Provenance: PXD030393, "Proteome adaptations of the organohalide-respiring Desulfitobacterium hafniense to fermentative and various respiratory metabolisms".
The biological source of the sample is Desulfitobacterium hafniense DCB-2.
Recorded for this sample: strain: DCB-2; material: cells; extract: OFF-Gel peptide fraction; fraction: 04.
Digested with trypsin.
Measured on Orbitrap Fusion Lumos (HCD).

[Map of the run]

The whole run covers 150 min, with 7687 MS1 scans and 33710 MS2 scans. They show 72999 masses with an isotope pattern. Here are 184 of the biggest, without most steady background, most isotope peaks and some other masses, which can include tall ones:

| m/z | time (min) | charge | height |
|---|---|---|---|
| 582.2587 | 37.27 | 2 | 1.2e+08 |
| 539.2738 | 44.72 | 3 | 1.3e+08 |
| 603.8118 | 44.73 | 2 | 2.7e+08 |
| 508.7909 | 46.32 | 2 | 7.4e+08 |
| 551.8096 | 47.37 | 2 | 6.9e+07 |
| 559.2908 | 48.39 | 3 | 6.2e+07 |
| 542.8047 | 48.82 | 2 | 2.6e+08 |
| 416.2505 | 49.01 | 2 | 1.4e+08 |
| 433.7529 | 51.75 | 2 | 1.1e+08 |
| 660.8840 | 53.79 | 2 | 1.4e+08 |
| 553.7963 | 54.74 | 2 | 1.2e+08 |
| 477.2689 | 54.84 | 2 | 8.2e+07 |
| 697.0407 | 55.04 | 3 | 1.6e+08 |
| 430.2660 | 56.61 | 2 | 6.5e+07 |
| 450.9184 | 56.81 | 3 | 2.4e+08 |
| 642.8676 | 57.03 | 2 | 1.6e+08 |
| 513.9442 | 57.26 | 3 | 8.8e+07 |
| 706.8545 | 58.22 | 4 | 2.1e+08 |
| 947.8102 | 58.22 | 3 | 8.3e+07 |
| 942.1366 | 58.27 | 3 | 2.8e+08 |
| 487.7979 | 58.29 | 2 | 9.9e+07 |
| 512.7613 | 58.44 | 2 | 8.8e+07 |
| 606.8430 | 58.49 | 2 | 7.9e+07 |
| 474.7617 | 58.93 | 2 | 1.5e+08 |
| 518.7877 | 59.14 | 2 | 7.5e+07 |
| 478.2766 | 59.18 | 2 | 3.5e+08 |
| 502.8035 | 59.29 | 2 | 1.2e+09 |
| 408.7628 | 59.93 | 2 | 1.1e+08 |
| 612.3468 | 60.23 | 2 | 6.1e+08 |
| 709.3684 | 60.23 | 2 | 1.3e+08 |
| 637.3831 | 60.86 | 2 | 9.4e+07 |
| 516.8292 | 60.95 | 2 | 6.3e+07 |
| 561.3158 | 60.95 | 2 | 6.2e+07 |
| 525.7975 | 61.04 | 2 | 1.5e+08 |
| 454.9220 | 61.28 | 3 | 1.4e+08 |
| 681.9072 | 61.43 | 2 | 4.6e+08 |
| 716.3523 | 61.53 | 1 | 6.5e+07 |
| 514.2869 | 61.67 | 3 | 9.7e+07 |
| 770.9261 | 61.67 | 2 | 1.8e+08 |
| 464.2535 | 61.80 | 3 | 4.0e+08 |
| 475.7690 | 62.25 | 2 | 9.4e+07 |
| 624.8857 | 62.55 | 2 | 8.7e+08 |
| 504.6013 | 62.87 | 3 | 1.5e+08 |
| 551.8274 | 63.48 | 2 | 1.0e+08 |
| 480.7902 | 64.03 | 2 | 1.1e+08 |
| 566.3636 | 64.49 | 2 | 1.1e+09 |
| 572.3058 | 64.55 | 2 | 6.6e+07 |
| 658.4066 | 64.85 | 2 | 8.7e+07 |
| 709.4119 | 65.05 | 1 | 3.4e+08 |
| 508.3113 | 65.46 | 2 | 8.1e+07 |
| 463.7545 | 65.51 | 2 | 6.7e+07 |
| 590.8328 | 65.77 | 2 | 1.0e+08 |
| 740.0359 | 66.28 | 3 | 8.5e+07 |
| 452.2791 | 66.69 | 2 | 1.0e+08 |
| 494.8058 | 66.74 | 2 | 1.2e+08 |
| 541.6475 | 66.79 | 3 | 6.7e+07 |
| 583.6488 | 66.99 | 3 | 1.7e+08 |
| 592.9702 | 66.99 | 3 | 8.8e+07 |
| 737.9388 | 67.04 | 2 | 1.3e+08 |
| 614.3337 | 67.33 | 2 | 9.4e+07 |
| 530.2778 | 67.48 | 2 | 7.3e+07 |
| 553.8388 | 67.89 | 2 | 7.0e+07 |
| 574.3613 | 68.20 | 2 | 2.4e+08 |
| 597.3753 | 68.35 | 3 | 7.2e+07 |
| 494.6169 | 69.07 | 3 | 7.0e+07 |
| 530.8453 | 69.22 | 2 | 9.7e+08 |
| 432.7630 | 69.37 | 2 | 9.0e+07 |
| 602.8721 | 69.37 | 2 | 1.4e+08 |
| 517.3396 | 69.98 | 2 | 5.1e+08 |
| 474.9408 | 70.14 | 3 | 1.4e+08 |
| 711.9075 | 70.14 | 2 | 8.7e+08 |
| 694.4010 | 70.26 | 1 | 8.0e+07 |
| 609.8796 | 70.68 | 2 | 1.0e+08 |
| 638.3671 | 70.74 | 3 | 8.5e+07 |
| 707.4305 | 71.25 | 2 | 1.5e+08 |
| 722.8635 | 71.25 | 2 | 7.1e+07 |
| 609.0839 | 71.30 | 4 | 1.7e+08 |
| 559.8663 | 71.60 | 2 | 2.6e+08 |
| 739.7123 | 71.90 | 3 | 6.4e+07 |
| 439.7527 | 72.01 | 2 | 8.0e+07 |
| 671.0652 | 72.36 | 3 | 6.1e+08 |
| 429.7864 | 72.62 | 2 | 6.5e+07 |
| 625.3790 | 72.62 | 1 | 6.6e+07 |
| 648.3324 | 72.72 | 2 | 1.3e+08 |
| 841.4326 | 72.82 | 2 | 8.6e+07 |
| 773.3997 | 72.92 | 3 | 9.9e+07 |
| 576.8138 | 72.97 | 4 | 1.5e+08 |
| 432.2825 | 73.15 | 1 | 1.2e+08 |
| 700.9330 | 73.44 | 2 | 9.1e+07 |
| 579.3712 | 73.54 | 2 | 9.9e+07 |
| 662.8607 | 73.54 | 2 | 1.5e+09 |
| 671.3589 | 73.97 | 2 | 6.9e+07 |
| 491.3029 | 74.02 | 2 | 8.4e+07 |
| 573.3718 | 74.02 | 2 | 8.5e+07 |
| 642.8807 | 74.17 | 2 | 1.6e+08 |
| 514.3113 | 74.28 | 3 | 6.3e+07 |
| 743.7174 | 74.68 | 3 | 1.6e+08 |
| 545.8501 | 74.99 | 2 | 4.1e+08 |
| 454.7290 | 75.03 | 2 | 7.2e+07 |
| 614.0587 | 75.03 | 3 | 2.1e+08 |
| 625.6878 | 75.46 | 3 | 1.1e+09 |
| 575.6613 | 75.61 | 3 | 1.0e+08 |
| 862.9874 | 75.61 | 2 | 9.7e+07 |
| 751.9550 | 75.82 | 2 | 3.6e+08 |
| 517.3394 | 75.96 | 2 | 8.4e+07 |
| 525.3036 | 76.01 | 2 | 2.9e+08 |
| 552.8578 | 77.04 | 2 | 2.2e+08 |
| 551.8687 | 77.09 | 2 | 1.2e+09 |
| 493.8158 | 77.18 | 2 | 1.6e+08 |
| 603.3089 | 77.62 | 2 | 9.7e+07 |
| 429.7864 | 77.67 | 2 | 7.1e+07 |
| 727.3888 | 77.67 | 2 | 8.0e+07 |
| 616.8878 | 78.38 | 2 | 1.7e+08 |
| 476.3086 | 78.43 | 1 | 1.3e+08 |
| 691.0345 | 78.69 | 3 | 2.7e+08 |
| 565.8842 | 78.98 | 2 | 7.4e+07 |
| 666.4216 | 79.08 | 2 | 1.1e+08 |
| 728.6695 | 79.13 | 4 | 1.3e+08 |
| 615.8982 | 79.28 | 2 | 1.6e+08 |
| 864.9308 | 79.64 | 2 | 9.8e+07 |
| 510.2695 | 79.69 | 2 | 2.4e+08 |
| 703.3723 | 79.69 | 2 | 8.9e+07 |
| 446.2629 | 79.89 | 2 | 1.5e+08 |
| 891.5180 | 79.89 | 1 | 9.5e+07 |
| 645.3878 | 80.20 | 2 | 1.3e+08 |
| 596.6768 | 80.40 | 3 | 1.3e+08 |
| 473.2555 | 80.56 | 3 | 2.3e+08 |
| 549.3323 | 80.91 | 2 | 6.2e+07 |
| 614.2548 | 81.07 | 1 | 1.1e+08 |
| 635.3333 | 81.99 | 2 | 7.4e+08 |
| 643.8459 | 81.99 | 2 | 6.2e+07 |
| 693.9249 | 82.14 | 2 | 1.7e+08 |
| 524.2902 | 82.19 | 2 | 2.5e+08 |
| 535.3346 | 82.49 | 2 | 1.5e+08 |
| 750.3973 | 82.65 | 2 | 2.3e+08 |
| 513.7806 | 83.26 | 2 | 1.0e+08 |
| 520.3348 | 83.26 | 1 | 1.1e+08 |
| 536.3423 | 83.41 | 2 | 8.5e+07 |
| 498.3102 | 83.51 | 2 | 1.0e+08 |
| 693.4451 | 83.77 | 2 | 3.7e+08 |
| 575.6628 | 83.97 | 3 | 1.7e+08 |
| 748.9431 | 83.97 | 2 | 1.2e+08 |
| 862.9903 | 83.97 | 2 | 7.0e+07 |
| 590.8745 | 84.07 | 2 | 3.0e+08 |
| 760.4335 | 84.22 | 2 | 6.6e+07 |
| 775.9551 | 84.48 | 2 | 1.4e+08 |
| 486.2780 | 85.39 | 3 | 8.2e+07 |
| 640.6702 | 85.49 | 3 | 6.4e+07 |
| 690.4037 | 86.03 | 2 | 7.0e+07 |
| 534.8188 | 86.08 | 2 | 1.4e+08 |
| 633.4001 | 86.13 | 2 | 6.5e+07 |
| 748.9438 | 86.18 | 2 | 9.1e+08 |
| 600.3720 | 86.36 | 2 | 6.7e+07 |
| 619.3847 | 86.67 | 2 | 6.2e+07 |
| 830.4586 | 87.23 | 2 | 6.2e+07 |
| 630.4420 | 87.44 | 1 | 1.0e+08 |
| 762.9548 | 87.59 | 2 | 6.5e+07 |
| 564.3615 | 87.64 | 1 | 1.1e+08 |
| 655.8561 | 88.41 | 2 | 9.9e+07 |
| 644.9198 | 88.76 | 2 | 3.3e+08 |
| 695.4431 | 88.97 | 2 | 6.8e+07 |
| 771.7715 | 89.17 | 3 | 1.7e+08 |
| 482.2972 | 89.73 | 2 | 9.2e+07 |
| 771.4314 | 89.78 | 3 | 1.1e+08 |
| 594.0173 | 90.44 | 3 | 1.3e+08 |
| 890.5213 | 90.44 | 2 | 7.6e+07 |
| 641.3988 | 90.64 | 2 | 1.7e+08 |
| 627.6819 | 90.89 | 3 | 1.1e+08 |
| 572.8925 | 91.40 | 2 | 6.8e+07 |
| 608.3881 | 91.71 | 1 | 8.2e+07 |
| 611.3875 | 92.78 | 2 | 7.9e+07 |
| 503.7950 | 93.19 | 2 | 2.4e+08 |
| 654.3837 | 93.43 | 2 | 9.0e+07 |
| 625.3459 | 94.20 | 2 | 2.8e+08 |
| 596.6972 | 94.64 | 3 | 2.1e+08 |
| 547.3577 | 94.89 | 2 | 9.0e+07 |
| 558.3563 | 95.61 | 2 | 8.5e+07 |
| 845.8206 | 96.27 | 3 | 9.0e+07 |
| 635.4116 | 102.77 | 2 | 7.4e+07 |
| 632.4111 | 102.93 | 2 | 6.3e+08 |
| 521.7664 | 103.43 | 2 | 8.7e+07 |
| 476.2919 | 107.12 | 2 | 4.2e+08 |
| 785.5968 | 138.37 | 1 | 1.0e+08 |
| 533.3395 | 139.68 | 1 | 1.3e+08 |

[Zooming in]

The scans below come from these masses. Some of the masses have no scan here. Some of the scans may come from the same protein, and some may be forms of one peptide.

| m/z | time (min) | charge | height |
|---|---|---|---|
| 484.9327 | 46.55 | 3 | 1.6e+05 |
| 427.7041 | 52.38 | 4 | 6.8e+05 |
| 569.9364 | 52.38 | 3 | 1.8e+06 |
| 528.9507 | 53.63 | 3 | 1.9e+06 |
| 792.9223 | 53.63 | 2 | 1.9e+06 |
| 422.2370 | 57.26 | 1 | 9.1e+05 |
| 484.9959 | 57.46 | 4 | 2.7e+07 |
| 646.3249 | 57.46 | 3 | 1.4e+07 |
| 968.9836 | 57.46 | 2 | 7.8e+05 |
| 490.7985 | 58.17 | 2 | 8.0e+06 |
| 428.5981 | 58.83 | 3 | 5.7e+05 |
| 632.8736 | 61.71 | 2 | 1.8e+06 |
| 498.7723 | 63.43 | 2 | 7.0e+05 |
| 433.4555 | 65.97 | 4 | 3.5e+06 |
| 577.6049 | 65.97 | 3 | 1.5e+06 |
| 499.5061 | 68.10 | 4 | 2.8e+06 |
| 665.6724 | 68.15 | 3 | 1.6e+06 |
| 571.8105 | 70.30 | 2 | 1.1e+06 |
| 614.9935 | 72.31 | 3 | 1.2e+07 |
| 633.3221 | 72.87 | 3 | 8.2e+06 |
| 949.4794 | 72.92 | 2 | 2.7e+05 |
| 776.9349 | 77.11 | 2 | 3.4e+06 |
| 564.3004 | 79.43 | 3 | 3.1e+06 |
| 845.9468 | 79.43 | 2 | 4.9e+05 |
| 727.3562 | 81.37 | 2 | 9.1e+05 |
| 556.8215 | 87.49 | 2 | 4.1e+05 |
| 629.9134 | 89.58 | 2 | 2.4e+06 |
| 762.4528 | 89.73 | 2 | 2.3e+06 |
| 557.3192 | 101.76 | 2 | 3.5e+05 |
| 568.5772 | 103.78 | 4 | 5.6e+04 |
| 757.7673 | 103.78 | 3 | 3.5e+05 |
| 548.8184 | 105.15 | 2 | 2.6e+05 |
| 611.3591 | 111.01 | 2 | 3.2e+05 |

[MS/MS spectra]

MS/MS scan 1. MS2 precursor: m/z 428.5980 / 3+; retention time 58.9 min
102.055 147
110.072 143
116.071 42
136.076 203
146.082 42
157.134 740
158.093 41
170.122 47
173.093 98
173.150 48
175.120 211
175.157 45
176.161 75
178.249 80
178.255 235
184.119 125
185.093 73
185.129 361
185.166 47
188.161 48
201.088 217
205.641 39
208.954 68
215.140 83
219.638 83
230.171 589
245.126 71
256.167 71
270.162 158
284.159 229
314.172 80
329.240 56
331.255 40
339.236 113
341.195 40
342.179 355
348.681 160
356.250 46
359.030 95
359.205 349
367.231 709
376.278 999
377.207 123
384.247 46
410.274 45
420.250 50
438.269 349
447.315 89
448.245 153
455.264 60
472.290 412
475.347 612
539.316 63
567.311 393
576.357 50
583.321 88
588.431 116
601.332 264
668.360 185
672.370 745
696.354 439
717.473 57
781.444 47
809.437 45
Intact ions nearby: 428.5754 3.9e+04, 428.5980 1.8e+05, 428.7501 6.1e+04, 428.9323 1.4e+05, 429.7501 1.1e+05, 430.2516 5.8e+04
Candidates, best first: {"(+229.16)-HAEELVK(+229.16)": "99%"}
Assignments: {"immonium E": 102.055, "immonium H": 110.072, "b(1)++": 184.119, "b(2)++": 219.638, "intact tag": 230.171, "b(3)++": 284.159, "a(1)": 339.236, "b(4)++": 348.681, "b(1)": 367.231, "y(1)": 376.278, "a(2)": 410.274, "b(2)": 438.269, "y(2)": 475.347, "a(3)": 539.316, "b(3)": 567.311, "y(3)": 588.431, "a(4)": 668.360, "b(4)": 696.354, "y(4)": 717.473, "a(5)": 781.444, "b(5)": 809.437}

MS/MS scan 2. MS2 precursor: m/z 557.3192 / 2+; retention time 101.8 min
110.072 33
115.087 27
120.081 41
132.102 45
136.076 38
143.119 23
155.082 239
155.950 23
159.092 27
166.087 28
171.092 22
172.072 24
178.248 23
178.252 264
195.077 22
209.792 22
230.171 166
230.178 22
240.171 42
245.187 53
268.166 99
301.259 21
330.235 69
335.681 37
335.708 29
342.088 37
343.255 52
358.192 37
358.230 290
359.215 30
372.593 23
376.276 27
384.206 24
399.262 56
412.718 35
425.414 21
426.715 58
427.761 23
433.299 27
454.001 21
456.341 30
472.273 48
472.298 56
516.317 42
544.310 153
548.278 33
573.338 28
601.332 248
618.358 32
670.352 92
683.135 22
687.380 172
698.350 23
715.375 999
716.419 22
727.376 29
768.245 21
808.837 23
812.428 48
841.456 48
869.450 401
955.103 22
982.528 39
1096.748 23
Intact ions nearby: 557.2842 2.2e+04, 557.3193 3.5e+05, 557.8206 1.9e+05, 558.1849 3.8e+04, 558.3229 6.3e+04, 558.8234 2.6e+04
Candidates, best first: {"(+229.16)-QWGNPGLI": "99%"}
Assignments: {"y(1)": 132.102, "int. PG": 155.082, "immonium W": 159.092, "int. GN": 172.072, "intact tag": 230.171, "y(2)": 245.187, "int. PGL": 268.166, "a(1)": 330.235, "b(1)": 358.230, "y(4)": 399.262, "a(2)": 516.317, "b(2)": 544.310, "a(3)": 573.338, "b(3)": 601.332, "a(4)": 687.380, "b(4)-NH3": 698.350, "b(4)": 715.375, "b(5)": 812.428, "a(6)": 841.456, "b(6)": 869.450, "b(7)": 982.528}

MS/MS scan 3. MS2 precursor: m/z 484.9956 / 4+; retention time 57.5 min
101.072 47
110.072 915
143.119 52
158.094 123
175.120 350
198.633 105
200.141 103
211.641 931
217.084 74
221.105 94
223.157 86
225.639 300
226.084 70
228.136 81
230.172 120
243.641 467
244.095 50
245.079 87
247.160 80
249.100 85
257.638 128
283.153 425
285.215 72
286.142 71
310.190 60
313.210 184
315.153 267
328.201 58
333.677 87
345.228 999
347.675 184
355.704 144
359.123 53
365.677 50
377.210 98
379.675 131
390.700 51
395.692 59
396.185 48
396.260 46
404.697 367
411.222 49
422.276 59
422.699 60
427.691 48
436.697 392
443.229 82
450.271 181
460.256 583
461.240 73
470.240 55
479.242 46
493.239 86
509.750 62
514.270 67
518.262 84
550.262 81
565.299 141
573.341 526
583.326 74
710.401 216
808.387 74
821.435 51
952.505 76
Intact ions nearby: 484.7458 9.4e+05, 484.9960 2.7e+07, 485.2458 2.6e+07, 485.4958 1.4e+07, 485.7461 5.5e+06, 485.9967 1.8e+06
Candidates, best first: {"(+229.16)-M(+15.99)HDENLNQHIDGLR": "99%"}
Assignments: {"immonium Q": 101.072, "immonium H": 110.072, "y(1)-NH3": 158.094, "y(1)": 175.120, "int. NL-CO": 200.141, "int. DE-CO": 217.084, "int. EN-H2O": 226.084, "int. NL": 228.136, "intact tag": 230.172, "int. EN": 244.095, "int. DE": 245.079, "b(2)++": 257.638, "int. IDG": 286.142, "b(3)++": 315.153, "y(3)-NH3": 328.201, "y(3)": 345.228, "y(6)++": 355.704, "int. DEN": 359.123, "b(1)": 377.210, "b(4)++": 379.675, "y(7)-NH3++": 411.222, "b(5)-H2O++": 427.691, "b(5)++": 436.697, "y(4)-NH3": 443.229, "b(2)-CH4SO": 450.271, "y(4)": 460.256, "int. NLNQ": 470.240, "b(6)++": 493.239, "b(2)": 514.270, "b(7)++": 550.262, "b(3)-CH4SO": 565.299, "y(5)": 573.341, "y(6)": 710.401, "b(5)-CH4SO": 808.387, "y(7)-NH3": 821.435, "y(8)": 952.505}

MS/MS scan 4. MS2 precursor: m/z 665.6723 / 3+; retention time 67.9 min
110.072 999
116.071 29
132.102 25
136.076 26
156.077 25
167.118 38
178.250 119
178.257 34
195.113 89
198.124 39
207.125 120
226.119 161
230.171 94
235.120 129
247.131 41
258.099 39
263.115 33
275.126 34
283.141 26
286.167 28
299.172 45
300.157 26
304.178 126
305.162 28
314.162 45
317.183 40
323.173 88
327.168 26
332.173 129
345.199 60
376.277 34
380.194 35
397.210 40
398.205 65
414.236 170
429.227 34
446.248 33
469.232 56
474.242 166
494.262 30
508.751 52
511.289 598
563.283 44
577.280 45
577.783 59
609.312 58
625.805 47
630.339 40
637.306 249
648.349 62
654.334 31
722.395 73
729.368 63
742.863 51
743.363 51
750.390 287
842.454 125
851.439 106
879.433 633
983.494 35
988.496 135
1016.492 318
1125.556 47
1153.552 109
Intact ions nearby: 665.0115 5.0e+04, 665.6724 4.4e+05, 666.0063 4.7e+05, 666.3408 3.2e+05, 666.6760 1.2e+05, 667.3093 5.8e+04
Candidates, best first: {"(+229.16)-DEYLEHHPPHPPQGI": "99%"}
Assignments: {"immonium H": 110.072, "y(1)": 132.102, "immonium Y": 136.076, "int. PP-CO": 167.118, "int. PP": 195.113, "int. PQ-CO": 198.124, "int. HP-CO": 207.125, "int. PQ": 226.119, "intact tag": 230.171, "int. HP": 235.120, "int. HH-CO": 247.131, "int. HH": 275.126, "int. PQG": 283.141, "y(3)-H2O": 299.172, "y(3)-NH3": 300.157, "y(3)": 317.183, "int. PPQ": 323.173, "int. HPP": 332.173, "b(1)": 345.199, "int. LEH": 380.194, "y(4)-NH3": 397.210, "y(4)": 414.236, "int. PPHP": 429.227, "a(2)": 446.248, "int. HHPP": 469.232, "b(2)": 474.242, "y(5)-NH3": 494.262, "b(6)++": 508.751, "y(5)": 511.289, "b(7)++": 577.280, "b(7)++ isotope": 577.783, "a(3)": 609.312, "b(8)++": 625.805, "b(3)": 637.306, "y(6)": 648.349, "int. PPHPPQ": 654.334, "a(4)": 722.395, "b(10)++": 742.863, "b(10)++ isotope": 743.363, "b(4)": 750.390, "y(8)": 842.454, "a(5)": 851.439, "b(5)": 879.433, "a(6)": 988.496, "b(6)": 1016.492, "a(7)": 1125.556, "b(7)": 1153.552}

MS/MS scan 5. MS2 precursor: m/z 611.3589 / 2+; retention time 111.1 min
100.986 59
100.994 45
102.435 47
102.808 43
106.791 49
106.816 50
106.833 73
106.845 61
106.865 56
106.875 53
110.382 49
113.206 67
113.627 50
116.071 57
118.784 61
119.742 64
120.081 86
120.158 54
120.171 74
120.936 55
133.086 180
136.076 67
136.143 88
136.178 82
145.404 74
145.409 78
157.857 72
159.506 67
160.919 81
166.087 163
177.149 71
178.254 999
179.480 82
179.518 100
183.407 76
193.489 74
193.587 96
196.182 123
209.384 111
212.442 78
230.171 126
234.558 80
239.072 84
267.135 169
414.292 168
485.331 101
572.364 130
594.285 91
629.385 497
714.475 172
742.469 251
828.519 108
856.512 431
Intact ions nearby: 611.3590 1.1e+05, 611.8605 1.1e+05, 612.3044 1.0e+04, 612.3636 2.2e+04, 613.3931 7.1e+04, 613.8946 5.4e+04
Candidates, best first: {"(+229.16)-LAASGLNVTF": "99%"}
Assignments: {"immonium F": 120.081, "y(1)": 166.087, "intact tag": 230.171, "y(2)": 267.135, "b(2)": 414.292, "b(3)": 485.331, "b(4)": 572.364, "b(5)": 629.385, "a(6)": 714.475, "b(6)": 742.469, "a(7)": 828.519, "b(7)": 856.512}

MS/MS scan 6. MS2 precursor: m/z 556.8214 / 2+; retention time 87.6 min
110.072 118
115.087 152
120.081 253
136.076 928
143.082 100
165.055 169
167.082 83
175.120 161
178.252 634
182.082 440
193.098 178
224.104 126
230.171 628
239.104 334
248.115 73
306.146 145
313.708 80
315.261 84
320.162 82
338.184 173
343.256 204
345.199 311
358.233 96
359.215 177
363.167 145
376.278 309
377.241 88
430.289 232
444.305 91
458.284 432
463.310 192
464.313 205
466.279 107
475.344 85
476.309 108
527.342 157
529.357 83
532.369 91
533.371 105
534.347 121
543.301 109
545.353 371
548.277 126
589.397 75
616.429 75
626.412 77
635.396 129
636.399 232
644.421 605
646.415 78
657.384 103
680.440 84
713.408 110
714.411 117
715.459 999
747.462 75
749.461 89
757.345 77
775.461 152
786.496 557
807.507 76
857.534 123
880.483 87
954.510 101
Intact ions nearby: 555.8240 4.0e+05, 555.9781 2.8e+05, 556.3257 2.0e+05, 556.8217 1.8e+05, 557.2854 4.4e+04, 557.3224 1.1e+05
Candidates, best first: {"(+229.16)-FVLGEYR": "98%"}
Assignments: {"immonium F": 120.081, "immonium Y": 136.076, "y(1)": 175.120, "intact tag": 230.171, "y(2)": 338.184, "b(1)": 377.241, "b(2)": 476.309, "b(3)": 589.397, "b(4)": 646.415, "a(5)": 747.462, "b(5)": 775.461}

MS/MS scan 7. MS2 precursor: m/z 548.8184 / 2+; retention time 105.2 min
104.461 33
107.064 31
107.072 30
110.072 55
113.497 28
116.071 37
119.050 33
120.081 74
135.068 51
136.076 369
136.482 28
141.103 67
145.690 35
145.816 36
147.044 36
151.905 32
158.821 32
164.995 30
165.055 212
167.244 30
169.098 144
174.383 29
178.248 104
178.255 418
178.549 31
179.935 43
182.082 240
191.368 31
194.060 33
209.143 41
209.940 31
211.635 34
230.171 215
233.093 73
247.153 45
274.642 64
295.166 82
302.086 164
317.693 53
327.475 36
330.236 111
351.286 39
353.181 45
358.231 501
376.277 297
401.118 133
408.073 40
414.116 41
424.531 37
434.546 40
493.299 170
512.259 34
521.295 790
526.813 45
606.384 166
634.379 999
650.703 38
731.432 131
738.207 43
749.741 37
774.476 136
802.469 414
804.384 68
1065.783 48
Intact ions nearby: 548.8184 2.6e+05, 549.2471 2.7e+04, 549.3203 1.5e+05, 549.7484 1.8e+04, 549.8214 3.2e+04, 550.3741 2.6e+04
Candidates, best first: {"(+229.16)-QYLPALY": "98%"}
Assignments: {"immonium Y": 136.076, "int. PA-CO": 141.103, "int. PA": 169.098, "y(1)": 182.082, "intact tag": 230.171, "y(2)": 295.166, "a(1)": 330.236, "b(1)": 358.231, "a(2)": 493.299, "b(2)": 521.295, "a(3)": 606.384, "b(3)": 634.379, "b(4)": 731.432, "a(5)": 774.476, "b(5)": 802.469}

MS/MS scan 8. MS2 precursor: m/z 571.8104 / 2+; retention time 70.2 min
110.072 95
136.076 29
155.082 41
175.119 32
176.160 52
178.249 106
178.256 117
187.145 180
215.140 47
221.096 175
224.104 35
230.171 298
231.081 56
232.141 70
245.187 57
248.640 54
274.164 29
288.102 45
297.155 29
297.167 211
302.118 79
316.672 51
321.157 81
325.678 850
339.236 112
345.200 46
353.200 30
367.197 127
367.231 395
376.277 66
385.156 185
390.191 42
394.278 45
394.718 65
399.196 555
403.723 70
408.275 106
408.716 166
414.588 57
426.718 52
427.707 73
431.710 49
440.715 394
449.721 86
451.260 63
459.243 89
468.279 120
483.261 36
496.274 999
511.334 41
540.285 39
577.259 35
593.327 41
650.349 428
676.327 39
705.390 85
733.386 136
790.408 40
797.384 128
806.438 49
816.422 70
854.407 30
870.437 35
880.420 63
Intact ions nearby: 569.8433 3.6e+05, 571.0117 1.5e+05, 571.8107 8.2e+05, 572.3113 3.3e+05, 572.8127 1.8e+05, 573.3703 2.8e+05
Candidates, best first: {"(+229.16)-HEPGM(+15.99)TLL": "98%"}
Assignments: {"immonium H": 110.072, "int. PG": 155.082, "int. TL-CO": 187.145, "int. TL": 215.140, "intact tag": 230.171, "y(2)": 245.187, "int. PGM(+15.99)": 302.118, "b(4)-H2O++": 316.672, "b(4)++": 325.678, "a(1)": 339.236, "b(1)": 367.231, "b(5)-H2O++": 390.191, "b(5)++": 399.196, "b(6)-H2O++": 440.715, "b(6)++": 449.721, "a(2)": 468.279, "b(2)": 496.274, "b(3)": 593.327, "b(4)": 650.349, "b(5)-CH4SO": 733.386, "b(5)": 797.384, "b(6)-H2O": 880.420}

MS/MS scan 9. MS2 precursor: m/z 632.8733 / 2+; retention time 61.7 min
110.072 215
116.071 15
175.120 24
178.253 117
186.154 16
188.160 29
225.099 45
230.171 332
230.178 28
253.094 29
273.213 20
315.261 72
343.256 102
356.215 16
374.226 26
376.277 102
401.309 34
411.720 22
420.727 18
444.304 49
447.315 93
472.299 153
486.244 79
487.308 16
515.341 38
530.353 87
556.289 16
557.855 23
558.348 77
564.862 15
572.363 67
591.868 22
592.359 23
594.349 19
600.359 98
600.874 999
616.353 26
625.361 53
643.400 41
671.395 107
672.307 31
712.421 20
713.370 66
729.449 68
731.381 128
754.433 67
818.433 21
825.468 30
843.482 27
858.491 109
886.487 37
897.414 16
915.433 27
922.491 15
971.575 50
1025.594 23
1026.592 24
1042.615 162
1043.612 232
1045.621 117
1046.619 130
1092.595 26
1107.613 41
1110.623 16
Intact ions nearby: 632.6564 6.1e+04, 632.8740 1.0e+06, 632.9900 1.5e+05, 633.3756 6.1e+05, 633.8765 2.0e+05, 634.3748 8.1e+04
Candidates, best first: {"(+229.16)-LEQAM(+15.99)AK(+229.16)": "99%"}
Assignments: {"intact tag": 230.171, "a(1)": 315.261, "b(1)": 343.256, "y(1)": 376.277, "a(2)": 444.304, "y(2)": 447.315, "b(2)": 472.299, "y(3)-CH4SO": 530.353, "a(3)": 572.363, "y(3)": 594.349, "b(3)": 600.359, "precursor-CH4SO++": 600.874, "a(4)": 643.400, "b(4)": 671.395, "y(5)-CH4SO": 729.449, "b(5)-CH4SO": 754.433, "b(5)": 818.433, "b(6)-CH4SO": 825.468, "y(6)-CH4SO": 858.491, "y(6)": 922.491}

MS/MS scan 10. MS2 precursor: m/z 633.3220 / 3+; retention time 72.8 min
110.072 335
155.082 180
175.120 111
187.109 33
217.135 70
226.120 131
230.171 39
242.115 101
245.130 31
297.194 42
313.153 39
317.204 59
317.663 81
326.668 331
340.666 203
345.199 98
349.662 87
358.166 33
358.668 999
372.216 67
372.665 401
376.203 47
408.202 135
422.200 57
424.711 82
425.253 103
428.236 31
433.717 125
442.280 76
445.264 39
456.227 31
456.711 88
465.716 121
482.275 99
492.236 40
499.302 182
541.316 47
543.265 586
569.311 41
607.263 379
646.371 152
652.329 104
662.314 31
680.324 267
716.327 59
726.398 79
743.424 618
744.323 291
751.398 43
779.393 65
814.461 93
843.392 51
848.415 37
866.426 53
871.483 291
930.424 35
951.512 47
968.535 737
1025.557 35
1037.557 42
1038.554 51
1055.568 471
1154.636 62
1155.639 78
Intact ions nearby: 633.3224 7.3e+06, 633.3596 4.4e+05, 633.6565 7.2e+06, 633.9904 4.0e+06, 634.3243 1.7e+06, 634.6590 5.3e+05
Candidates, best first: {"(+229.16)-DM(+15.99)DHVSPGAPFGPGIR": "99%"}
Assignments: {"immonium H": 110.072, "int. PG": 155.082, "y(1)": 175.120, "int. VS": 187.109, "int. PF-CO": 217.135, "int. PGA": 226.120, "intact tag": 230.171, "int. SPG": 242.115, "int. PF": 245.130, "int. SPGA": 313.153, "a(1)": 317.204, "b(1)": 345.199, "y(7)++": 372.216, "b(4)++": 372.665, "b(5)++": 422.200, "y(4)-NH3": 425.253, "b(2)-CH4SO": 428.236, "y(4)": 442.280, "int. PFGPG": 456.227, "b(6)-H2O++": 456.711, "b(6)++": 465.716, "y(5)-NH3": 482.275, "b(2)": 492.236, "y(5)": 499.302, "b(3)-CH4SO": 543.265, "y(12)-NH3++": 569.311, "b(3)": 607.263, "y(6)": 646.371, "b(4)-CH4SO": 680.324, "a(4)": 716.327, "y(7)-NH3": 726.398, "y(7)": 743.424, "b(4)": 744.323, "b(5)-CH4SO": 779.393, "y(8)": 814.461, "b(5)": 843.392, "b(6)-CH4SO": 866.426, "y(9)": 871.483, "b(6)": 930.424, "y(10)-NH3": 951.512, "y(10)": 968.535, "y(11)-H2O": 1037.557, "y(11)-H2O isotope": 1038.554, "y(11)": 1055.568, "y(12)": 1154.636, "y(12) isotope": 1155.639}

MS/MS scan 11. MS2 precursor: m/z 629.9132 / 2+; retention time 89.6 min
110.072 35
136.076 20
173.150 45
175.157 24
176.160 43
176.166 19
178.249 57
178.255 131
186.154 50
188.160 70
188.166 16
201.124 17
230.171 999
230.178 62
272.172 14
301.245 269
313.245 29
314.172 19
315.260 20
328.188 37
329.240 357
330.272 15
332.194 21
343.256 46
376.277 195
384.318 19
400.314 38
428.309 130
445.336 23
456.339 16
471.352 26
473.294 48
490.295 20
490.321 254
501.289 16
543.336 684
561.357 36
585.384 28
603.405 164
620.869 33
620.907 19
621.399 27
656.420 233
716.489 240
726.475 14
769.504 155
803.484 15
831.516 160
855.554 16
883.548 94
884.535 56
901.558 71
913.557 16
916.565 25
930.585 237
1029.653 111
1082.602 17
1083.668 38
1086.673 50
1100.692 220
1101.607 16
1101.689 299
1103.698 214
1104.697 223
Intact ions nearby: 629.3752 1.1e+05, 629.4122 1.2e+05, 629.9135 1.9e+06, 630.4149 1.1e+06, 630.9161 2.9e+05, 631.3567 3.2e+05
Candidates, best first: {"(+229.16)-VVDIINK(+229.16)": "99%"}
Assignments: {"intact tag": 230.171, "a(1)": 301.245, "int. VDI": 328.188, "b(1)": 329.240, "y(1)": 376.277, "a(2)": 400.314, "b(2)": 428.309, "y(2)-NH3": 473.294, "y(2)": 490.321, "b(3)": 543.336, "y(3)": 603.405, "precursor-H2O++": 620.907, "precursor-NH3++": 621.399, "b(4)": 656.420, "y(4)": 716.489, "b(5)": 769.504, "y(5)": 831.516, "a(6)": 855.554, "b(6)": 883.548, "y(6)-NH3": 913.557, "y(6)": 930.585}

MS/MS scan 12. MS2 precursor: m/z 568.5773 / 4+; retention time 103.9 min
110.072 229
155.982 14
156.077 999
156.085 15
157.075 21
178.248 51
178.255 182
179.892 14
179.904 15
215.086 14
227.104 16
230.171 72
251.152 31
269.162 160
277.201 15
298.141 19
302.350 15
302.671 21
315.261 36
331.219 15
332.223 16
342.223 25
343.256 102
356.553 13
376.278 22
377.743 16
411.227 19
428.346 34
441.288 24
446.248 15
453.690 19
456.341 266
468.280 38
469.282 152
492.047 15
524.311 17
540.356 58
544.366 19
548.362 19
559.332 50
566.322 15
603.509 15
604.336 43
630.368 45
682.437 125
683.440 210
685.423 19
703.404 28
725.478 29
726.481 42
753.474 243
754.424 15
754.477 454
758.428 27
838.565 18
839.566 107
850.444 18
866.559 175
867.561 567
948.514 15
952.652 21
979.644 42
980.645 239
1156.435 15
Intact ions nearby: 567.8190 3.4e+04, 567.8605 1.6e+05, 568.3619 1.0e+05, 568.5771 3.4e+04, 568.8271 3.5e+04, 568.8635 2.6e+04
Candidates, best first: {"(+229.16)-TDLAQLPATLADFHTAK(+229.16)": "90%"}
Assignments: {"immonium H": 110.072, "intact tag": 230.171, "b(1)": 331.219, "y(1)": 376.278, "b(2)": 446.248, "y(3)": 548.362, "b(3)": 559.332, "y(8)++": 566.322, "b(4)": 630.368, "y(4)": 685.423, "b(5)": 758.428, "b(16)++": 948.514}

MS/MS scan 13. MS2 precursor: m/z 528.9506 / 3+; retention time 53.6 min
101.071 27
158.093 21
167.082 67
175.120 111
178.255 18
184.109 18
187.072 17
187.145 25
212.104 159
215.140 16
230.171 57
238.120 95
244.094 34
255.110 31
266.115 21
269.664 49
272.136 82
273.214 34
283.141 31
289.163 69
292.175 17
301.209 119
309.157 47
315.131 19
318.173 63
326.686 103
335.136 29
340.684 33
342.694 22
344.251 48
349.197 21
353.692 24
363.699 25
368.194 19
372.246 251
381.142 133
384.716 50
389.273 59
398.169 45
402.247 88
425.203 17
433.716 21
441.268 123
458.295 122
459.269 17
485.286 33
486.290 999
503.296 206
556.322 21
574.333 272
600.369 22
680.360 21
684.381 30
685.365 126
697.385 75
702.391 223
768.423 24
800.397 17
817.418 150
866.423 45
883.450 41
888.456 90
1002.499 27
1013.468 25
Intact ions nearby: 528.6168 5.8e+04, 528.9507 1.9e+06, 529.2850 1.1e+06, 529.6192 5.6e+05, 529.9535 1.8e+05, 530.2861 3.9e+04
Candidates, best first: {"(+229.16)-AANPNADQATLNR": "99%"}
Assignments: {"immonium Q": 101.071, "y(1)-NH3": 158.093, "y(1)": 175.120, "int. NP-CO": 184.109, "int. AD": 187.072, "int. TL-CO": 187.145, "int. NP": 212.104, "int. TL": 215.140, "intact tag": 230.171, "int. DQ": 244.094, "y(2)-NH3": 272.136, "a(1)": 273.214, "int. ANP": 283.141, "y(2)": 289.163, "b(1)": 301.209, "int. ADQ": 315.131, "y(6)-H2O++": 342.694, "a(2)": 344.251, "b(2)": 372.246, "int. PNAD": 398.169, "y(3)": 402.247, "a(3)": 458.295, "y(4)-H2O": 485.286, "b(3)": 486.290, "y(4)": 503.296, "y(5)-H2O": 556.322, "y(5)": 574.333, "b(5)-NH3": 680.360, "y(6)-H2O": 684.381, "y(6)-NH3": 685.365, "b(5)": 697.385, "y(6)": 702.391, "b(6)": 768.423, "y(7)-NH3": 800.397, "y(7)": 817.418, "b(7)-NH3": 866.423, "b(7)": 883.450, "y(8)": 888.456, "y(9)": 1002.499}

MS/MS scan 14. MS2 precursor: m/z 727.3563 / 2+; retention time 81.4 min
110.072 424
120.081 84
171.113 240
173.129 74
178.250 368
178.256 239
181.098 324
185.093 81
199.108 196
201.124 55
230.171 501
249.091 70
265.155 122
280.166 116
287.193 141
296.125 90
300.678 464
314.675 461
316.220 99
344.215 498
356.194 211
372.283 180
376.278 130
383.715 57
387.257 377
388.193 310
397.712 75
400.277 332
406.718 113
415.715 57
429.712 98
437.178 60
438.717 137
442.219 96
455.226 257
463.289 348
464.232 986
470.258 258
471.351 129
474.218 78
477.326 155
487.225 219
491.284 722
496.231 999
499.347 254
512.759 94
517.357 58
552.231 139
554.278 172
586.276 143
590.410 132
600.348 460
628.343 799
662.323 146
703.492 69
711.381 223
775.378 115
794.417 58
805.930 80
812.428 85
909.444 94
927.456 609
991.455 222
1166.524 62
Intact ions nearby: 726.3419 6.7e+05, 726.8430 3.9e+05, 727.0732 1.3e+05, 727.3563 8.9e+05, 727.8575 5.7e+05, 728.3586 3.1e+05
Candidates, best first: {"(+229.16)-NFHM(+15.99)TDPTVF": "99%"}
Assignments: {"immonium H": 110.072, "immonium F": 120.081, "intact tag": 230.171, "y(2)": 265.155, "a(1)": 316.220, "b(1)": 344.215, "b(5)-H2O++": 429.712, "b(5)++": 438.717, "a(2)": 463.289, "b(6)-H2O++": 487.225, "b(2)": 491.284, "b(6)++": 496.231, "b(8)-H2O++": 586.276, "a(3)": 600.348, "b(3)": 628.343, "b(4)-CH4SO": 711.381, "b(4)": 775.378, "b(5)-CH4SO": 812.428, "b(6)-CH4SO": 927.456, "b(6)": 991.455}

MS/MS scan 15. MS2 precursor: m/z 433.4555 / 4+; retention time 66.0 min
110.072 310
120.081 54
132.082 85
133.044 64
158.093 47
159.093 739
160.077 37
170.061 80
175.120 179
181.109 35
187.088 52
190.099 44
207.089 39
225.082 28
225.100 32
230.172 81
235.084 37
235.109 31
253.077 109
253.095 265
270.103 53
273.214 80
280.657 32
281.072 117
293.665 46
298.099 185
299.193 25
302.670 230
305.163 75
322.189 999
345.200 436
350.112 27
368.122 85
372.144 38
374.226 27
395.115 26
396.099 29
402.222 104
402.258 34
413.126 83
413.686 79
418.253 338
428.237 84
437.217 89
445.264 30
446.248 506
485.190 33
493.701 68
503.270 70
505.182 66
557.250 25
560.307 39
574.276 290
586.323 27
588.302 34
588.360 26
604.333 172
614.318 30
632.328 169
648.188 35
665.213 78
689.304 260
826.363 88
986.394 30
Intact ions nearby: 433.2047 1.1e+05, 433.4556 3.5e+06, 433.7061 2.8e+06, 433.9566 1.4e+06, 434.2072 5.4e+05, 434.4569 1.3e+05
Candidates, best first: {"(+229.16)-DTWIC(+57.02)HDHDFR": "99%"}
Assignments: {"immonium H": 110.072, "immonium F": 120.081, "immonium C(cam)": 133.044, "y(1)-NH3": 158.093, "immonium W": 159.093, "y(1)": 175.120, "int. HD-CO": 225.100, "intact tag": 230.172, "int. HD": 253.095, "int. C(+57.02)H-CO": 270.103, "int. C(+57.02)H": 298.099, "y(2)-NH3": 305.163, "y(2)": 322.189, "b(1)": 345.200, "int. DHD": 368.122, "int. C(+57.02)HD": 413.126, "y(6)++": 413.686, "a(2)": 418.253, "b(2)-H2O": 428.237, "y(3)": 437.217, "b(2)": 446.248, "y(7)-NH3++": 485.190, "y(7)++": 493.701, "int. HDHD": 505.182, "y(4)-NH3": 557.250, "y(4)": 574.276, "a(3)": 604.333, "b(3)-H2O": 614.318, "b(3)": 632.328, "y(5)": 689.304, "y(6)": 826.363, "y(7)": 986.394}

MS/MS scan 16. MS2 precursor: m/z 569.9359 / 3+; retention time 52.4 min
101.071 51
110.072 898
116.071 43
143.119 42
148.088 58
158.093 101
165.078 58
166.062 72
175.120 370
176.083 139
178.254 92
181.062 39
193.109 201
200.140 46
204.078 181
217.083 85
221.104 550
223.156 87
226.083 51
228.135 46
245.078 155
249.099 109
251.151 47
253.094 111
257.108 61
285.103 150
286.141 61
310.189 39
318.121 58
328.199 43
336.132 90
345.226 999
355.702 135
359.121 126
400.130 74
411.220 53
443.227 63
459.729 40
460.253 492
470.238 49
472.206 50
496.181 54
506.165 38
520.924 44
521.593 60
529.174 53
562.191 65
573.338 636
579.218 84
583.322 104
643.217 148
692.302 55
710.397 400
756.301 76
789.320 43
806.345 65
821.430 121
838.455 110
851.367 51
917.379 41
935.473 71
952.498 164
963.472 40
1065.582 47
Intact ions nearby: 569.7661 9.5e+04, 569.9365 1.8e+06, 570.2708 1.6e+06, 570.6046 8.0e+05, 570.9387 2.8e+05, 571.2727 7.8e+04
Compared with scan 3, this peptide measures about 229.17 Da lighter. Recurring here: that scan's y(1), y(3), y(4), y(5), y(6), y(6)++ and y(8). Shifted by that mass: scan 3's b(2) to 285.103.
Candidates, best first: {"M(+15.99)HDENLNQHIDGLR": "85%", "MH(+15.99)DENLNQHIDGLR": "15%"}
Assignments (first sequence): {"immonium Q": 101.071, "immonium H": 110.072, "y(1)-NH3": 158.093, "y(1)": 175.120, "int. NL-CO": 200.140, "int. DE-CO": 217.083, "b(2)-CH4SO": 221.104, "int. HI-CO": 223.156, "int. NL": 228.135, "int. DE": 245.078, "int. HI": 251.151, "int. HD": 253.094, "a(2)": 257.108, "b(2)": 285.103, "int. IDG": 286.141, "y(3)-NH3": 328.199, "b(3)-CH4SO": 336.132, "y(3)": 345.226, "y(6)++": 355.702, "int. DEN": 359.121, "b(3)": 400.130, "y(7)-NH3++": 411.220, "y(4)-NH3": 443.227, "y(4)": 460.253, "int. NLNQ": 470.238, "int. DENL": 472.206, "int. HDEN": 496.181, "y(13)+++": 520.924, "b(4)": 529.174, "y(5)": 573.338, "b(5)-CH4SO": 579.218, "b(5)": 643.217, "b(6)-CH4SO": 692.302, "y(6)": 710.397, "b(6)": 756.301, "b(7)-CH4SO": 806.345, "y(7)-NH3": 821.430, "y(7)": 838.455, "y(8)-NH3": 935.473, "y(8)": 952.498, "y(9)": 1065.582}

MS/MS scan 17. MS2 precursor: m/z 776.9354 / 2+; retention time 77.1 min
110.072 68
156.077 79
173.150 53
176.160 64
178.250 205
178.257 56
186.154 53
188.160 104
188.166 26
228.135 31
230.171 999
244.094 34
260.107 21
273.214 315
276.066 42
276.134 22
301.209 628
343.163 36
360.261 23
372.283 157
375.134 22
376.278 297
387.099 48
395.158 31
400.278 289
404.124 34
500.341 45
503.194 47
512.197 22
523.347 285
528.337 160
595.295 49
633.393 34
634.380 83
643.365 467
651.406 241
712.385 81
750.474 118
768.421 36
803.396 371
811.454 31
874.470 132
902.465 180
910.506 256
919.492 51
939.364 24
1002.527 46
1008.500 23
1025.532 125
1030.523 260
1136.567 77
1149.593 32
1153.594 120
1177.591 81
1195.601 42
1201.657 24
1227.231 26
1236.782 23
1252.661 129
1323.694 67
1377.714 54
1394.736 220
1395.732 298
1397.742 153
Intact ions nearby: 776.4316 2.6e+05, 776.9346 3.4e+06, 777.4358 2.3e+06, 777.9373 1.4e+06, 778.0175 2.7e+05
Candidates, best first: {"(+229.16)-AVQDC(+57.02)VQFK(+229.16)": "99%"}
Assignments: {"int. VQ": 228.135, "intact tag": 230.171, "int. QD": 244.094, "int. C(+57.02)V": 260.107, "a(1)": 273.214, "int. DC(+57.02)": 276.066, "int. QF": 276.134, "b(1)": 301.209, "int. VQD": 343.163, "a(2)": 372.283, "int. DC(+57.02)V": 375.134, "y(1)": 376.278, "b(2)": 400.278, "int. QDC(+57.02)": 404.124, "a(3)": 500.341, "int. VQDC(+57.02)": 503.194, "y(2)": 523.347, "b(3)": 528.337, "y(3)-H2O": 633.393, "y(3)-NH3": 634.380, "b(4)": 643.365, "y(3)": 651.406, "y(4)": 750.474, "precursor-NH3++": 768.421, "b(5)": 803.396, "a(6)": 874.470, "b(6)": 902.465, "y(5)": 910.506, "a(7)": 1002.527, "y(6)-NH3": 1008.500, "y(6)": 1025.532, "b(7)": 1030.523, "y(7)-NH3": 1136.567, "a(8)": 1149.593, "y(7)": 1153.594, "b(8)": 1177.591, "y(8)": 1252.661}

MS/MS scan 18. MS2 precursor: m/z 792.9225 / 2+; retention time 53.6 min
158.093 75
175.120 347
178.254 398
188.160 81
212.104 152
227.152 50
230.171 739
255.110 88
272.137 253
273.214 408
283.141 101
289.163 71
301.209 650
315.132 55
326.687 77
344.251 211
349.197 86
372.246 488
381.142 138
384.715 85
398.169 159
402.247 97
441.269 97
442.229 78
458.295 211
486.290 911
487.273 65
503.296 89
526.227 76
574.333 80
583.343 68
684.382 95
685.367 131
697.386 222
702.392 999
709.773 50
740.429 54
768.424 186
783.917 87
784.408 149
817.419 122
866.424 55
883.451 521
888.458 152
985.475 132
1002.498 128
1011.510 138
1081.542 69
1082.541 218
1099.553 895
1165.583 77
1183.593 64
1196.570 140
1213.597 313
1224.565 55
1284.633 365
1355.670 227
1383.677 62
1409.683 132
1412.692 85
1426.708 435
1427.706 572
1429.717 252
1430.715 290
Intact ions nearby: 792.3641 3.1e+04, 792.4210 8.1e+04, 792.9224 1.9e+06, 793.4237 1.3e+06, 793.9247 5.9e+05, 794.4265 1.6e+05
Same neutral mass as scan 13, in a different charge state and at about the same time. Recurring here: that scan's y(2), y(3), y(4), y(5), y(6), y(7), y(8) and y(9).
Candidates, best first: {"(+229.16)-AANPNADQATLNR": "99%"}
Assignments: {"y(1)-NH3": 158.093, "y(1)": 175.120, "int. NP": 212.104, "intact tag": 230.171, "y(2)-NH3": 272.137, "a(1)": 273.214, "int. ANP": 283.141, "y(2)": 289.163, "b(1)": 301.209, "int. ADQ": 315.132, "a(2)": 344.251, "b(2)": 372.246, "int. PNAD": 398.169, "y(3)": 402.247, "a(3)": 458.295, "b(3)": 486.290, "y(4)": 503.296, "int. PNADQ": 526.227, "y(5)": 574.333, "b(4)": 583.343, "y(6)-H2O": 684.382, "y(6)-NH3": 685.367, "b(5)": 697.386, "y(6)": 702.392, "a(6)": 740.429, "b(6)": 768.424, "precursor-H2O++": 783.917, "precursor-NH3++": 784.408, "y(7)": 817.419, "b(7)-NH3": 866.424, "b(7)": 883.451, "y(8)": 888.458, "y(9)-NH3": 985.475, "y(9)": 1002.498, "b(8)": 1011.510, "y(10)-H2O": 1081.542, "b(9)": 1082.541, "y(10)": 1099.553, "b(10)-H2O": 1165.583, "b(10)": 1183.593, "y(11)-NH3": 1196.570, "y(11)": 1213.597, "y(12)": 1284.633}

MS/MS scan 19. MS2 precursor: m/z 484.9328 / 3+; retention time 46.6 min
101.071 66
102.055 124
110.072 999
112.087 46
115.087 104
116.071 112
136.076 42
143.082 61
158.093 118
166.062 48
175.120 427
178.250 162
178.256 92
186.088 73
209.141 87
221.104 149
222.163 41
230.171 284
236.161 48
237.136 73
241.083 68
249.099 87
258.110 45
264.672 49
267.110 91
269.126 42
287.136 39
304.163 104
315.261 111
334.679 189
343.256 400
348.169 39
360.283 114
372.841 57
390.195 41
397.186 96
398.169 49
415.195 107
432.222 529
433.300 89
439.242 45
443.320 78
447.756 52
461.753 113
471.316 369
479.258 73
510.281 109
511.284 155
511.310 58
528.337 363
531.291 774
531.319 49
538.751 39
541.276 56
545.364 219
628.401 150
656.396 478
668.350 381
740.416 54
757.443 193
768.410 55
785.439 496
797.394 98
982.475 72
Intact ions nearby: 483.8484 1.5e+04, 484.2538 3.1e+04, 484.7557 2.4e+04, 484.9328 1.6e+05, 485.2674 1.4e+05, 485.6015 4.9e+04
Candidates, best first: {"(+229.16)-LQGQEHVQER": "99%"}
Assignments: {"immonium Q": 101.071, "immonium E": 102.055, "immonium H": 110.072, "immonium R-NH3": 112.087, "y(1)-NH3": 158.093, "y(1)": 175.120, "int. QG": 186.088, "int. HV-CO": 209.141, "intact tag": 230.171, "int. HV": 237.136, "int. EH-H2O": 249.099, "int. QE": 258.110, "int. EH": 267.110, "y(2)-NH3": 287.136, "y(2)": 304.163, "a(1)": 315.261, "y(5)++": 334.679, "b(1)": 343.256, "y(6)-H2O++": 390.195, "y(3)-NH3": 415.195, "y(3)": 432.222, "a(2)": 443.320, "b(6)++": 461.753, "b(2)": 471.316, "precursor-NH3+++": 479.258, "b(7)++": 511.284, "b(3)-NH3": 511.310, "b(3)": 528.337, "y(4)": 531.291, "a(4)": 628.401, "b(4)": 656.396, "y(5)": 668.350, "a(5)": 757.443, "b(5)-NH3": 768.410, "b(5)": 785.439, "y(6)": 797.394, "y(8)": 982.475}

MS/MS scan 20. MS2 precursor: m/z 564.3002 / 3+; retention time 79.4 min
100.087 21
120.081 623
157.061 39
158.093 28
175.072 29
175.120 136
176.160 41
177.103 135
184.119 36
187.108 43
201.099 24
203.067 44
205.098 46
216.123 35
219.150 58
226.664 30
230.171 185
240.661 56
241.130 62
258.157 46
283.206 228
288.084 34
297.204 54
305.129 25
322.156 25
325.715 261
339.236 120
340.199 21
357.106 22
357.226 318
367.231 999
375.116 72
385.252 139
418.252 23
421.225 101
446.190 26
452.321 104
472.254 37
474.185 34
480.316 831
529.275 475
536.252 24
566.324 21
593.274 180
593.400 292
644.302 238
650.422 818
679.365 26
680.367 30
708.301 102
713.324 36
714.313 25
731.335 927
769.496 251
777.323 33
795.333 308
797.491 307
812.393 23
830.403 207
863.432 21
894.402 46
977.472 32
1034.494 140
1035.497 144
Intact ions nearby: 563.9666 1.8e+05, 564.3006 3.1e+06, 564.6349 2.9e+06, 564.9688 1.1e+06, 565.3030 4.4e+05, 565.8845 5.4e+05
Candidates, best first: {"(+229.16)-HLIGFVSDGDVM(+15.99)R": "99%"}
Assignments: {"immonium F": 120.081, "y(1)-NH3": 158.093, "int. SD-CO": 175.072, "y(1)": 175.120, "int. GF-CO": 177.103, "b(1)++": 184.119, "int. VS": 187.108, "int. SD": 203.067, "int. GF": 205.098, "intact tag": 230.171, "b(2)++": 240.661, "y(2)-CH4SO": 258.157, "int. DGD": 288.084, "b(3)++": 297.204, "y(2)-NH3": 305.129, "y(2)": 322.156, "b(4)++": 325.715, "a(1)": 339.236, "y(3)-CH4SO": 357.226, "b(1)": 367.231, "int. SDGD": 375.116, "y(3)": 421.225, "a(2)": 452.321, "y(4)-CH4SO": 472.254, "b(2)": 480.316, "y(5)-CH4SO": 529.275, "y(4)": 536.252, "y(5)": 593.274, "b(3)": 593.400, "y(6)-CH4SO": 644.302, "b(4)": 650.422, "y(6)": 708.301, "y(7)-CH4SO": 731.335, "a(5)": 769.496, "y(7)-H2O": 777.323, "y(7)": 795.333, "b(5)": 797.491, "y(8)-CH4SO": 830.403, "y(8)": 894.402, "y(9)-CH4SO": 977.472, "y(10)-CH4SO": 1034.494, "y(10)-CH4SO isotope": 1035.497}

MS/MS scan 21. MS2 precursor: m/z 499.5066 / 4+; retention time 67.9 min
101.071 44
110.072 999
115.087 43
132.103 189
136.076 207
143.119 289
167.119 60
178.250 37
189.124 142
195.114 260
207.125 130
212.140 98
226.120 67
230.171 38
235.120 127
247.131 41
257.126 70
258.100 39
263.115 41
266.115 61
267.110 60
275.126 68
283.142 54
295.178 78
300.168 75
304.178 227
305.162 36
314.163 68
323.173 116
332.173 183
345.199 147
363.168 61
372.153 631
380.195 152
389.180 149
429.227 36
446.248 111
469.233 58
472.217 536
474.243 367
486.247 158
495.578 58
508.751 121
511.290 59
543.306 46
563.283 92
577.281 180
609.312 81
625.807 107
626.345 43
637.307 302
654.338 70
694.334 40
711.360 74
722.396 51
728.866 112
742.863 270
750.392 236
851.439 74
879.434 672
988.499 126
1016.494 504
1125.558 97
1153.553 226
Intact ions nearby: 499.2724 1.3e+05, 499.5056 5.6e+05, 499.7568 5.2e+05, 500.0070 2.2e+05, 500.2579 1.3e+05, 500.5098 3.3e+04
Same neutral mass as scan 4, at another charge and at about the same time. Recurring here: scan 4's b(6), b(6)++, b(7), b(7)++, b(8)++, b(10)++, y(1) and y(5).
Candidates, best first: {"(+229.16)-DEYLEHHPPHPPQGI": "99%"}
Assignments: {"immonium Q": 101.071, "immonium H": 110.072, "y(1)": 132.103, "immonium Y": 136.076, "int. PP-CO": 167.119, "y(2)": 189.124, "int. PP": 195.114, "int. HP-CO": 207.125, "int. PQ": 226.120, "intact tag": 230.171, "int. HP": 235.120, "int. HH-CO": 247.131, "int. EH": 267.110, "int. HH": 275.126, "int. PQG": 283.142, "int. PPQ": 323.173, "int. HPP": 332.173, "b(1)": 345.199, "int. LEH": 380.195, "int. PPHP": 429.227, "a(2)": 446.248, "int. HHPP": 469.233, "b(2)": 474.243, "b(10)+++": 495.578, "b(6)++": 508.751, "y(5)": 511.290, "b(7)++": 577.281, "a(3)": 609.312, "b(8)++": 625.807, "b(3)": 637.307, "int. PPHPPQ": 654.338, "a(4)": 722.396, "b(10)++": 742.863, "b(4)": 750.392, "a(5)": 851.439, "b(5)": 879.434, "a(6)": 988.499, "b(6)": 1016.494, "a(7)": 1125.558, "b(7)": 1153.553}

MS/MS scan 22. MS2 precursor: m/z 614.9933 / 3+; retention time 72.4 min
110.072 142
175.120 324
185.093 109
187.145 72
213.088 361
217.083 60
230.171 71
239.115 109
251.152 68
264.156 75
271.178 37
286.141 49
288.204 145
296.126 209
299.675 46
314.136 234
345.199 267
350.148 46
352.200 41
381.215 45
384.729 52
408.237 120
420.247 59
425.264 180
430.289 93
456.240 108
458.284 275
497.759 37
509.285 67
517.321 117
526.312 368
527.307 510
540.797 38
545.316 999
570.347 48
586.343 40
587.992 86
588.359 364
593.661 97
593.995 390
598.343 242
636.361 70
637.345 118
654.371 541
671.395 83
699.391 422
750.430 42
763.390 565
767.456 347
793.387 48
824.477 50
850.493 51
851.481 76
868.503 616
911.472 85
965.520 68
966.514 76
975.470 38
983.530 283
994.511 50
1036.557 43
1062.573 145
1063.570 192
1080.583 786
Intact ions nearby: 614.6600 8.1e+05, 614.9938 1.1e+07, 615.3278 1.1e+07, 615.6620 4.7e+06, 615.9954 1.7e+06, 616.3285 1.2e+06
Candidates, best first: {"(+229.16)-DLSAM(+15.99)PDTLQTHLR": "99%"}
Assignments: {"immonium H": 110.072, "y(1)": 175.120, "int. PD-CO": 185.093, "int. PD": 213.088, "int. DT": 217.083, "intact tag": 230.171, "int. TH": 239.115, "int. HL": 251.152, "y(2)-NH3": 271.178, "y(2)": 288.204, "int. PDT-H2O": 296.126, "int. PDT": 314.136, "b(1)": 345.199, "int. THL": 352.200, "y(3)-NH3": 408.237, "y(3)": 425.264, "a(2)": 430.289, "b(2)": 458.284, "y(4)-NH3": 509.285, "a(3)": 517.321, "y(4)": 526.312, "b(3)-H2O": 527.307, "y(9)++": 540.797, "b(3)": 545.316, "precursor-CH4SO+++": 593.661, "b(4)-H2O": 598.343, "y(5)-H2O": 636.361, "y(5)-NH3": 637.345, "y(5)": 654.371, "b(5)-CH4SO": 699.391, "y(6)-NH3": 750.430, "b(5)": 763.390, "y(6)": 767.456, "y(7)-H2O": 850.493, "y(7)-NH3": 851.481, "y(7)": 868.503, "b(7)-CH4SO": 911.472, "y(8)-H2O": 965.520, "y(8)-NH3": 966.514, "b(7)": 975.470, "y(8)": 983.530, "y(9)-H2O": 1062.573, "y(9)-H2O isotope": 1063.570, "y(9)": 1080.583}

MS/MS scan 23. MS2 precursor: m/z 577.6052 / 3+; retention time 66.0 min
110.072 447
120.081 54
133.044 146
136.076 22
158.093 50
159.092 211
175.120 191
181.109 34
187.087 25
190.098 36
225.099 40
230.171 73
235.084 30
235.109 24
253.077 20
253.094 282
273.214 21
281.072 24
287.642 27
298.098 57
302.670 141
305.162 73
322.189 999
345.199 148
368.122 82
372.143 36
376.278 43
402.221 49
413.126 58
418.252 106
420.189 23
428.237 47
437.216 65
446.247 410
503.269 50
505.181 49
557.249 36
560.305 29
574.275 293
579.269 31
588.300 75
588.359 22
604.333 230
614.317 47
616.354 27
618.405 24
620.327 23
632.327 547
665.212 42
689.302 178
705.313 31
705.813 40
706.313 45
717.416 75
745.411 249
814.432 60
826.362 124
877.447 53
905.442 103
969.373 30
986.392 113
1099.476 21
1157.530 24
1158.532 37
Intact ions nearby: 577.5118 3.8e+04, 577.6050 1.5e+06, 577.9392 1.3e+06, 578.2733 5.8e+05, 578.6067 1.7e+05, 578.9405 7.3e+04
Same neutral mass as scan 15, in a different charge state and at about the same time. Recurring here: scan 15's b(3), y(1), y(2), y(3), y(4), y(5), y(6) and y(7).
Candidates, best first: {"(+229.16)-DTWIC(+57.02)HDHDFR": "99%"}
Assignments: {"immonium H": 110.072, "immonium F": 120.081, "immonium C(cam)": 133.044, "y(1)-NH3": 158.093, "immonium W": 159.092, "y(1)": 175.120, "int. HD-CO": 225.099, "intact tag": 230.171, "int. HD": 253.094, "y(4)++": 287.642, "int. C(+57.02)H": 298.098, "y(2)-NH3": 305.162, "y(2)": 322.189, "b(1)": 345.199, "int. DHD": 368.122, "int. C(+57.02)HD": 413.126, "a(2)": 418.252, "y(3)-NH3": 420.189, "b(2)-H2O": 428.237, "y(3)": 437.216, "b(2)": 446.247, "int. HDHD": 505.181, "y(4)-NH3": 557.249, "y(4)": 574.275, "b(7)++": 579.269, "a(3)": 604.333, "b(3)-H2O": 614.317, "b(3)": 632.327, "y(5)": 689.302, "b(9)++": 705.313, "b(9)++ isotope": 705.813, "b(9)++ 2nd isotope": 706.313, "a(4)": 717.416, "b(4)": 745.411, "y(6)": 826.362, "a(5)": 877.447, "b(5)": 905.442, "y(7)-NH3": 969.373, "y(7)": 986.392, "y(8)": 1099.476, "b(7)": 1157.530}

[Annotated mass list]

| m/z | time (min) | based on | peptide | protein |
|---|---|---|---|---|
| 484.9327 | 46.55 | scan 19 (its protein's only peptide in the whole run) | (+229.16)-LQGQEHVQER | Cobalamin (Vitamin B12) biosynthesis CbiG protein (B8G237) (rests on one peptide) |
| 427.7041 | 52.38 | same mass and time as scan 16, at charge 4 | M(+15.99)HDENLNQHIDGLR (site uncertain) | Dipeptidase (B8FX75) |
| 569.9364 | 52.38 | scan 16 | M(+15.99)HDENLNQHIDGLR (site uncertain) | Dipeptidase (B8FX75) |
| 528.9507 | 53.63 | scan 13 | (+229.16)-AANPNADQATLNR | Glycosyl transferase family 2 (B8FTU6) |
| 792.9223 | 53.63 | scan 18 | (+229.16)-AANPNADQATLNR | Glycosyl transferase family 2 (B8FTU6) |
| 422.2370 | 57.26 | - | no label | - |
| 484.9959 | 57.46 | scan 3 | (+229.16)-M(+15.99)HDENLNQHIDGLR | Dipeptidase (B8FX75) |
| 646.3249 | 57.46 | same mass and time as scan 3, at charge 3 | (+229.16)-M(+15.99)HDENLNQHIDGLR | Dipeptidase (B8FX75) |
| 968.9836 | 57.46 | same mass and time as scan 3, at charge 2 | (+229.16)-M(+15.99)HDENLNQHIDGLR | Dipeptidase (B8FX75) |
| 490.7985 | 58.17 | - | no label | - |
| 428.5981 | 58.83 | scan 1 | (+229.16)-HAEELVK(+229.16) | Radical SAM domain protein (B8FUS6) |
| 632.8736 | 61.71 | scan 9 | (+229.16)-LEQAM(+15.99)AK(+229.16) | 2-dehydropantoate 2-reductase (B8G0U3) |
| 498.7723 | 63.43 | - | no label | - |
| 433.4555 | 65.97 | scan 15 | (+229.16)-DTWIC(+57.02)HDHDFR | Glycosyl transferase family 2 (B8FTU6) |
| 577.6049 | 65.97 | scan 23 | (+229.16)-DTWIC(+57.02)HDHDFR | Glycosyl transferase family 2 (B8FTU6) |
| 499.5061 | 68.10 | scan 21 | (+229.16)-DEYLEHHPPHPPQGI | GCN5-related N-acetyltransferase (B8FXB2) |
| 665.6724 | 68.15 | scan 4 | (+229.16)-DEYLEHHPPHPPQGI | GCN5-related N-acetyltransferase (B8FXB2) |
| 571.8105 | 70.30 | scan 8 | (+229.16)-HEPGM(+15.99)TLL | cinA |
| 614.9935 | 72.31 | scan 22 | (+229.16)-DLSAM(+15.99)PDTLQTHLR | DSY1630 |
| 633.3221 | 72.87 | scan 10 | (+229.16)-DM(+15.99)DHVSPGAPFGPGIR | Dipeptidase (B8FX75) |
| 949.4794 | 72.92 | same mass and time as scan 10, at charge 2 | (+229.16)-DM(+15.99)DHVSPGAPFGPGIR | Dipeptidase (B8FX75) |
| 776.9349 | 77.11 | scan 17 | (+229.16)-AVQDC(+57.02)VQFK(+229.16) | Dipeptidase (B8FX75) |
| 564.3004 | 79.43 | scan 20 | (+229.16)-HLIGFVSDGDVM(+15.99)R | Drug resistance transporter, EmrB/QacA subfamily (B8FPR8) |
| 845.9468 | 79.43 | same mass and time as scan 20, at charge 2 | (+229.16)-HLIGFVSDGDVM(+15.99)R | Drug resistance transporter, EmrB/QacA subfamily (B8FPR8) |
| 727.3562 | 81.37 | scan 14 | (+229.16)-NFHM(+15.99)TDPTVF | DSY1630 |
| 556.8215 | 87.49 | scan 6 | (+229.16)-FVLGEYR | GCN5-related N-acetyltransferase (B8FXB2) |
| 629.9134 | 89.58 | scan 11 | (+229.16)-VVDIINK(+229.16) | Pyrimidine-nucleoside phosphorylase (B8FPN3) |
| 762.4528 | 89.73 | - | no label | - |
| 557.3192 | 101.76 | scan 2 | (+229.16)-QWGNPGLI | Putative tRNA (cytidine(34)-2'-O)-methyltransferase (B8FTJ9) |
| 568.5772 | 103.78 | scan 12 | (+229.16)-TDLAQLPATLADFHTAK(+229.16) | Extracellular solute-binding protein family 1 (B8FYW6) |
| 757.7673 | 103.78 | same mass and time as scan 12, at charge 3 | (+229.16)-TDLAQLPATLADFHTAK(+229.16) | Extracellular solute-binding protein family 1 (B8FYW6) |
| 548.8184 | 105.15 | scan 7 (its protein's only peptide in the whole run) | (+229.16)-QYLPALY | DEAD/DEAH box helicase domain protein (B8G035) (rests on one peptide) |
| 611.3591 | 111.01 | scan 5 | (+229.16)-LAASGLNVTF | 2-dehydropantoate 2-reductase (B8G0U3) |

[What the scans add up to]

- Scans 3, 10, 16 and 17: 3 peptides of Dipeptidase (Dhaf_2770, B8FX75). These scans cover residues 1-14, 20-28 and 32-47 of its 467 residues.
- Scans 4, 6 and 21: 2 peptides of GCN5-related N-acetyltransferase (Dhaf_2807, B8FXB2). These scans cover residues 155-161 and 171-185 of its 185 residues.
- Scans 5 and 9: 2 peptides of 2-dehydropantoate 2-reductase (Dhaf_0294, B8G0U3). These scans cover residues 19-28 and 162-168 of its 307 residues.
- Scans 13, 15, 18 and 23: 2 peptides of Glycosyl transferase family 2 (Dhaf_4180, B8FTU6). These scans cover residues 247-257 and 481-493 of its 506 residues.
- Scans 14 and 22: 2 peptides of UPF0182 protein DSY1630 (DSY1630, Q24X23). These scans cover residues 642-655 and 670-679 of its 960 residues.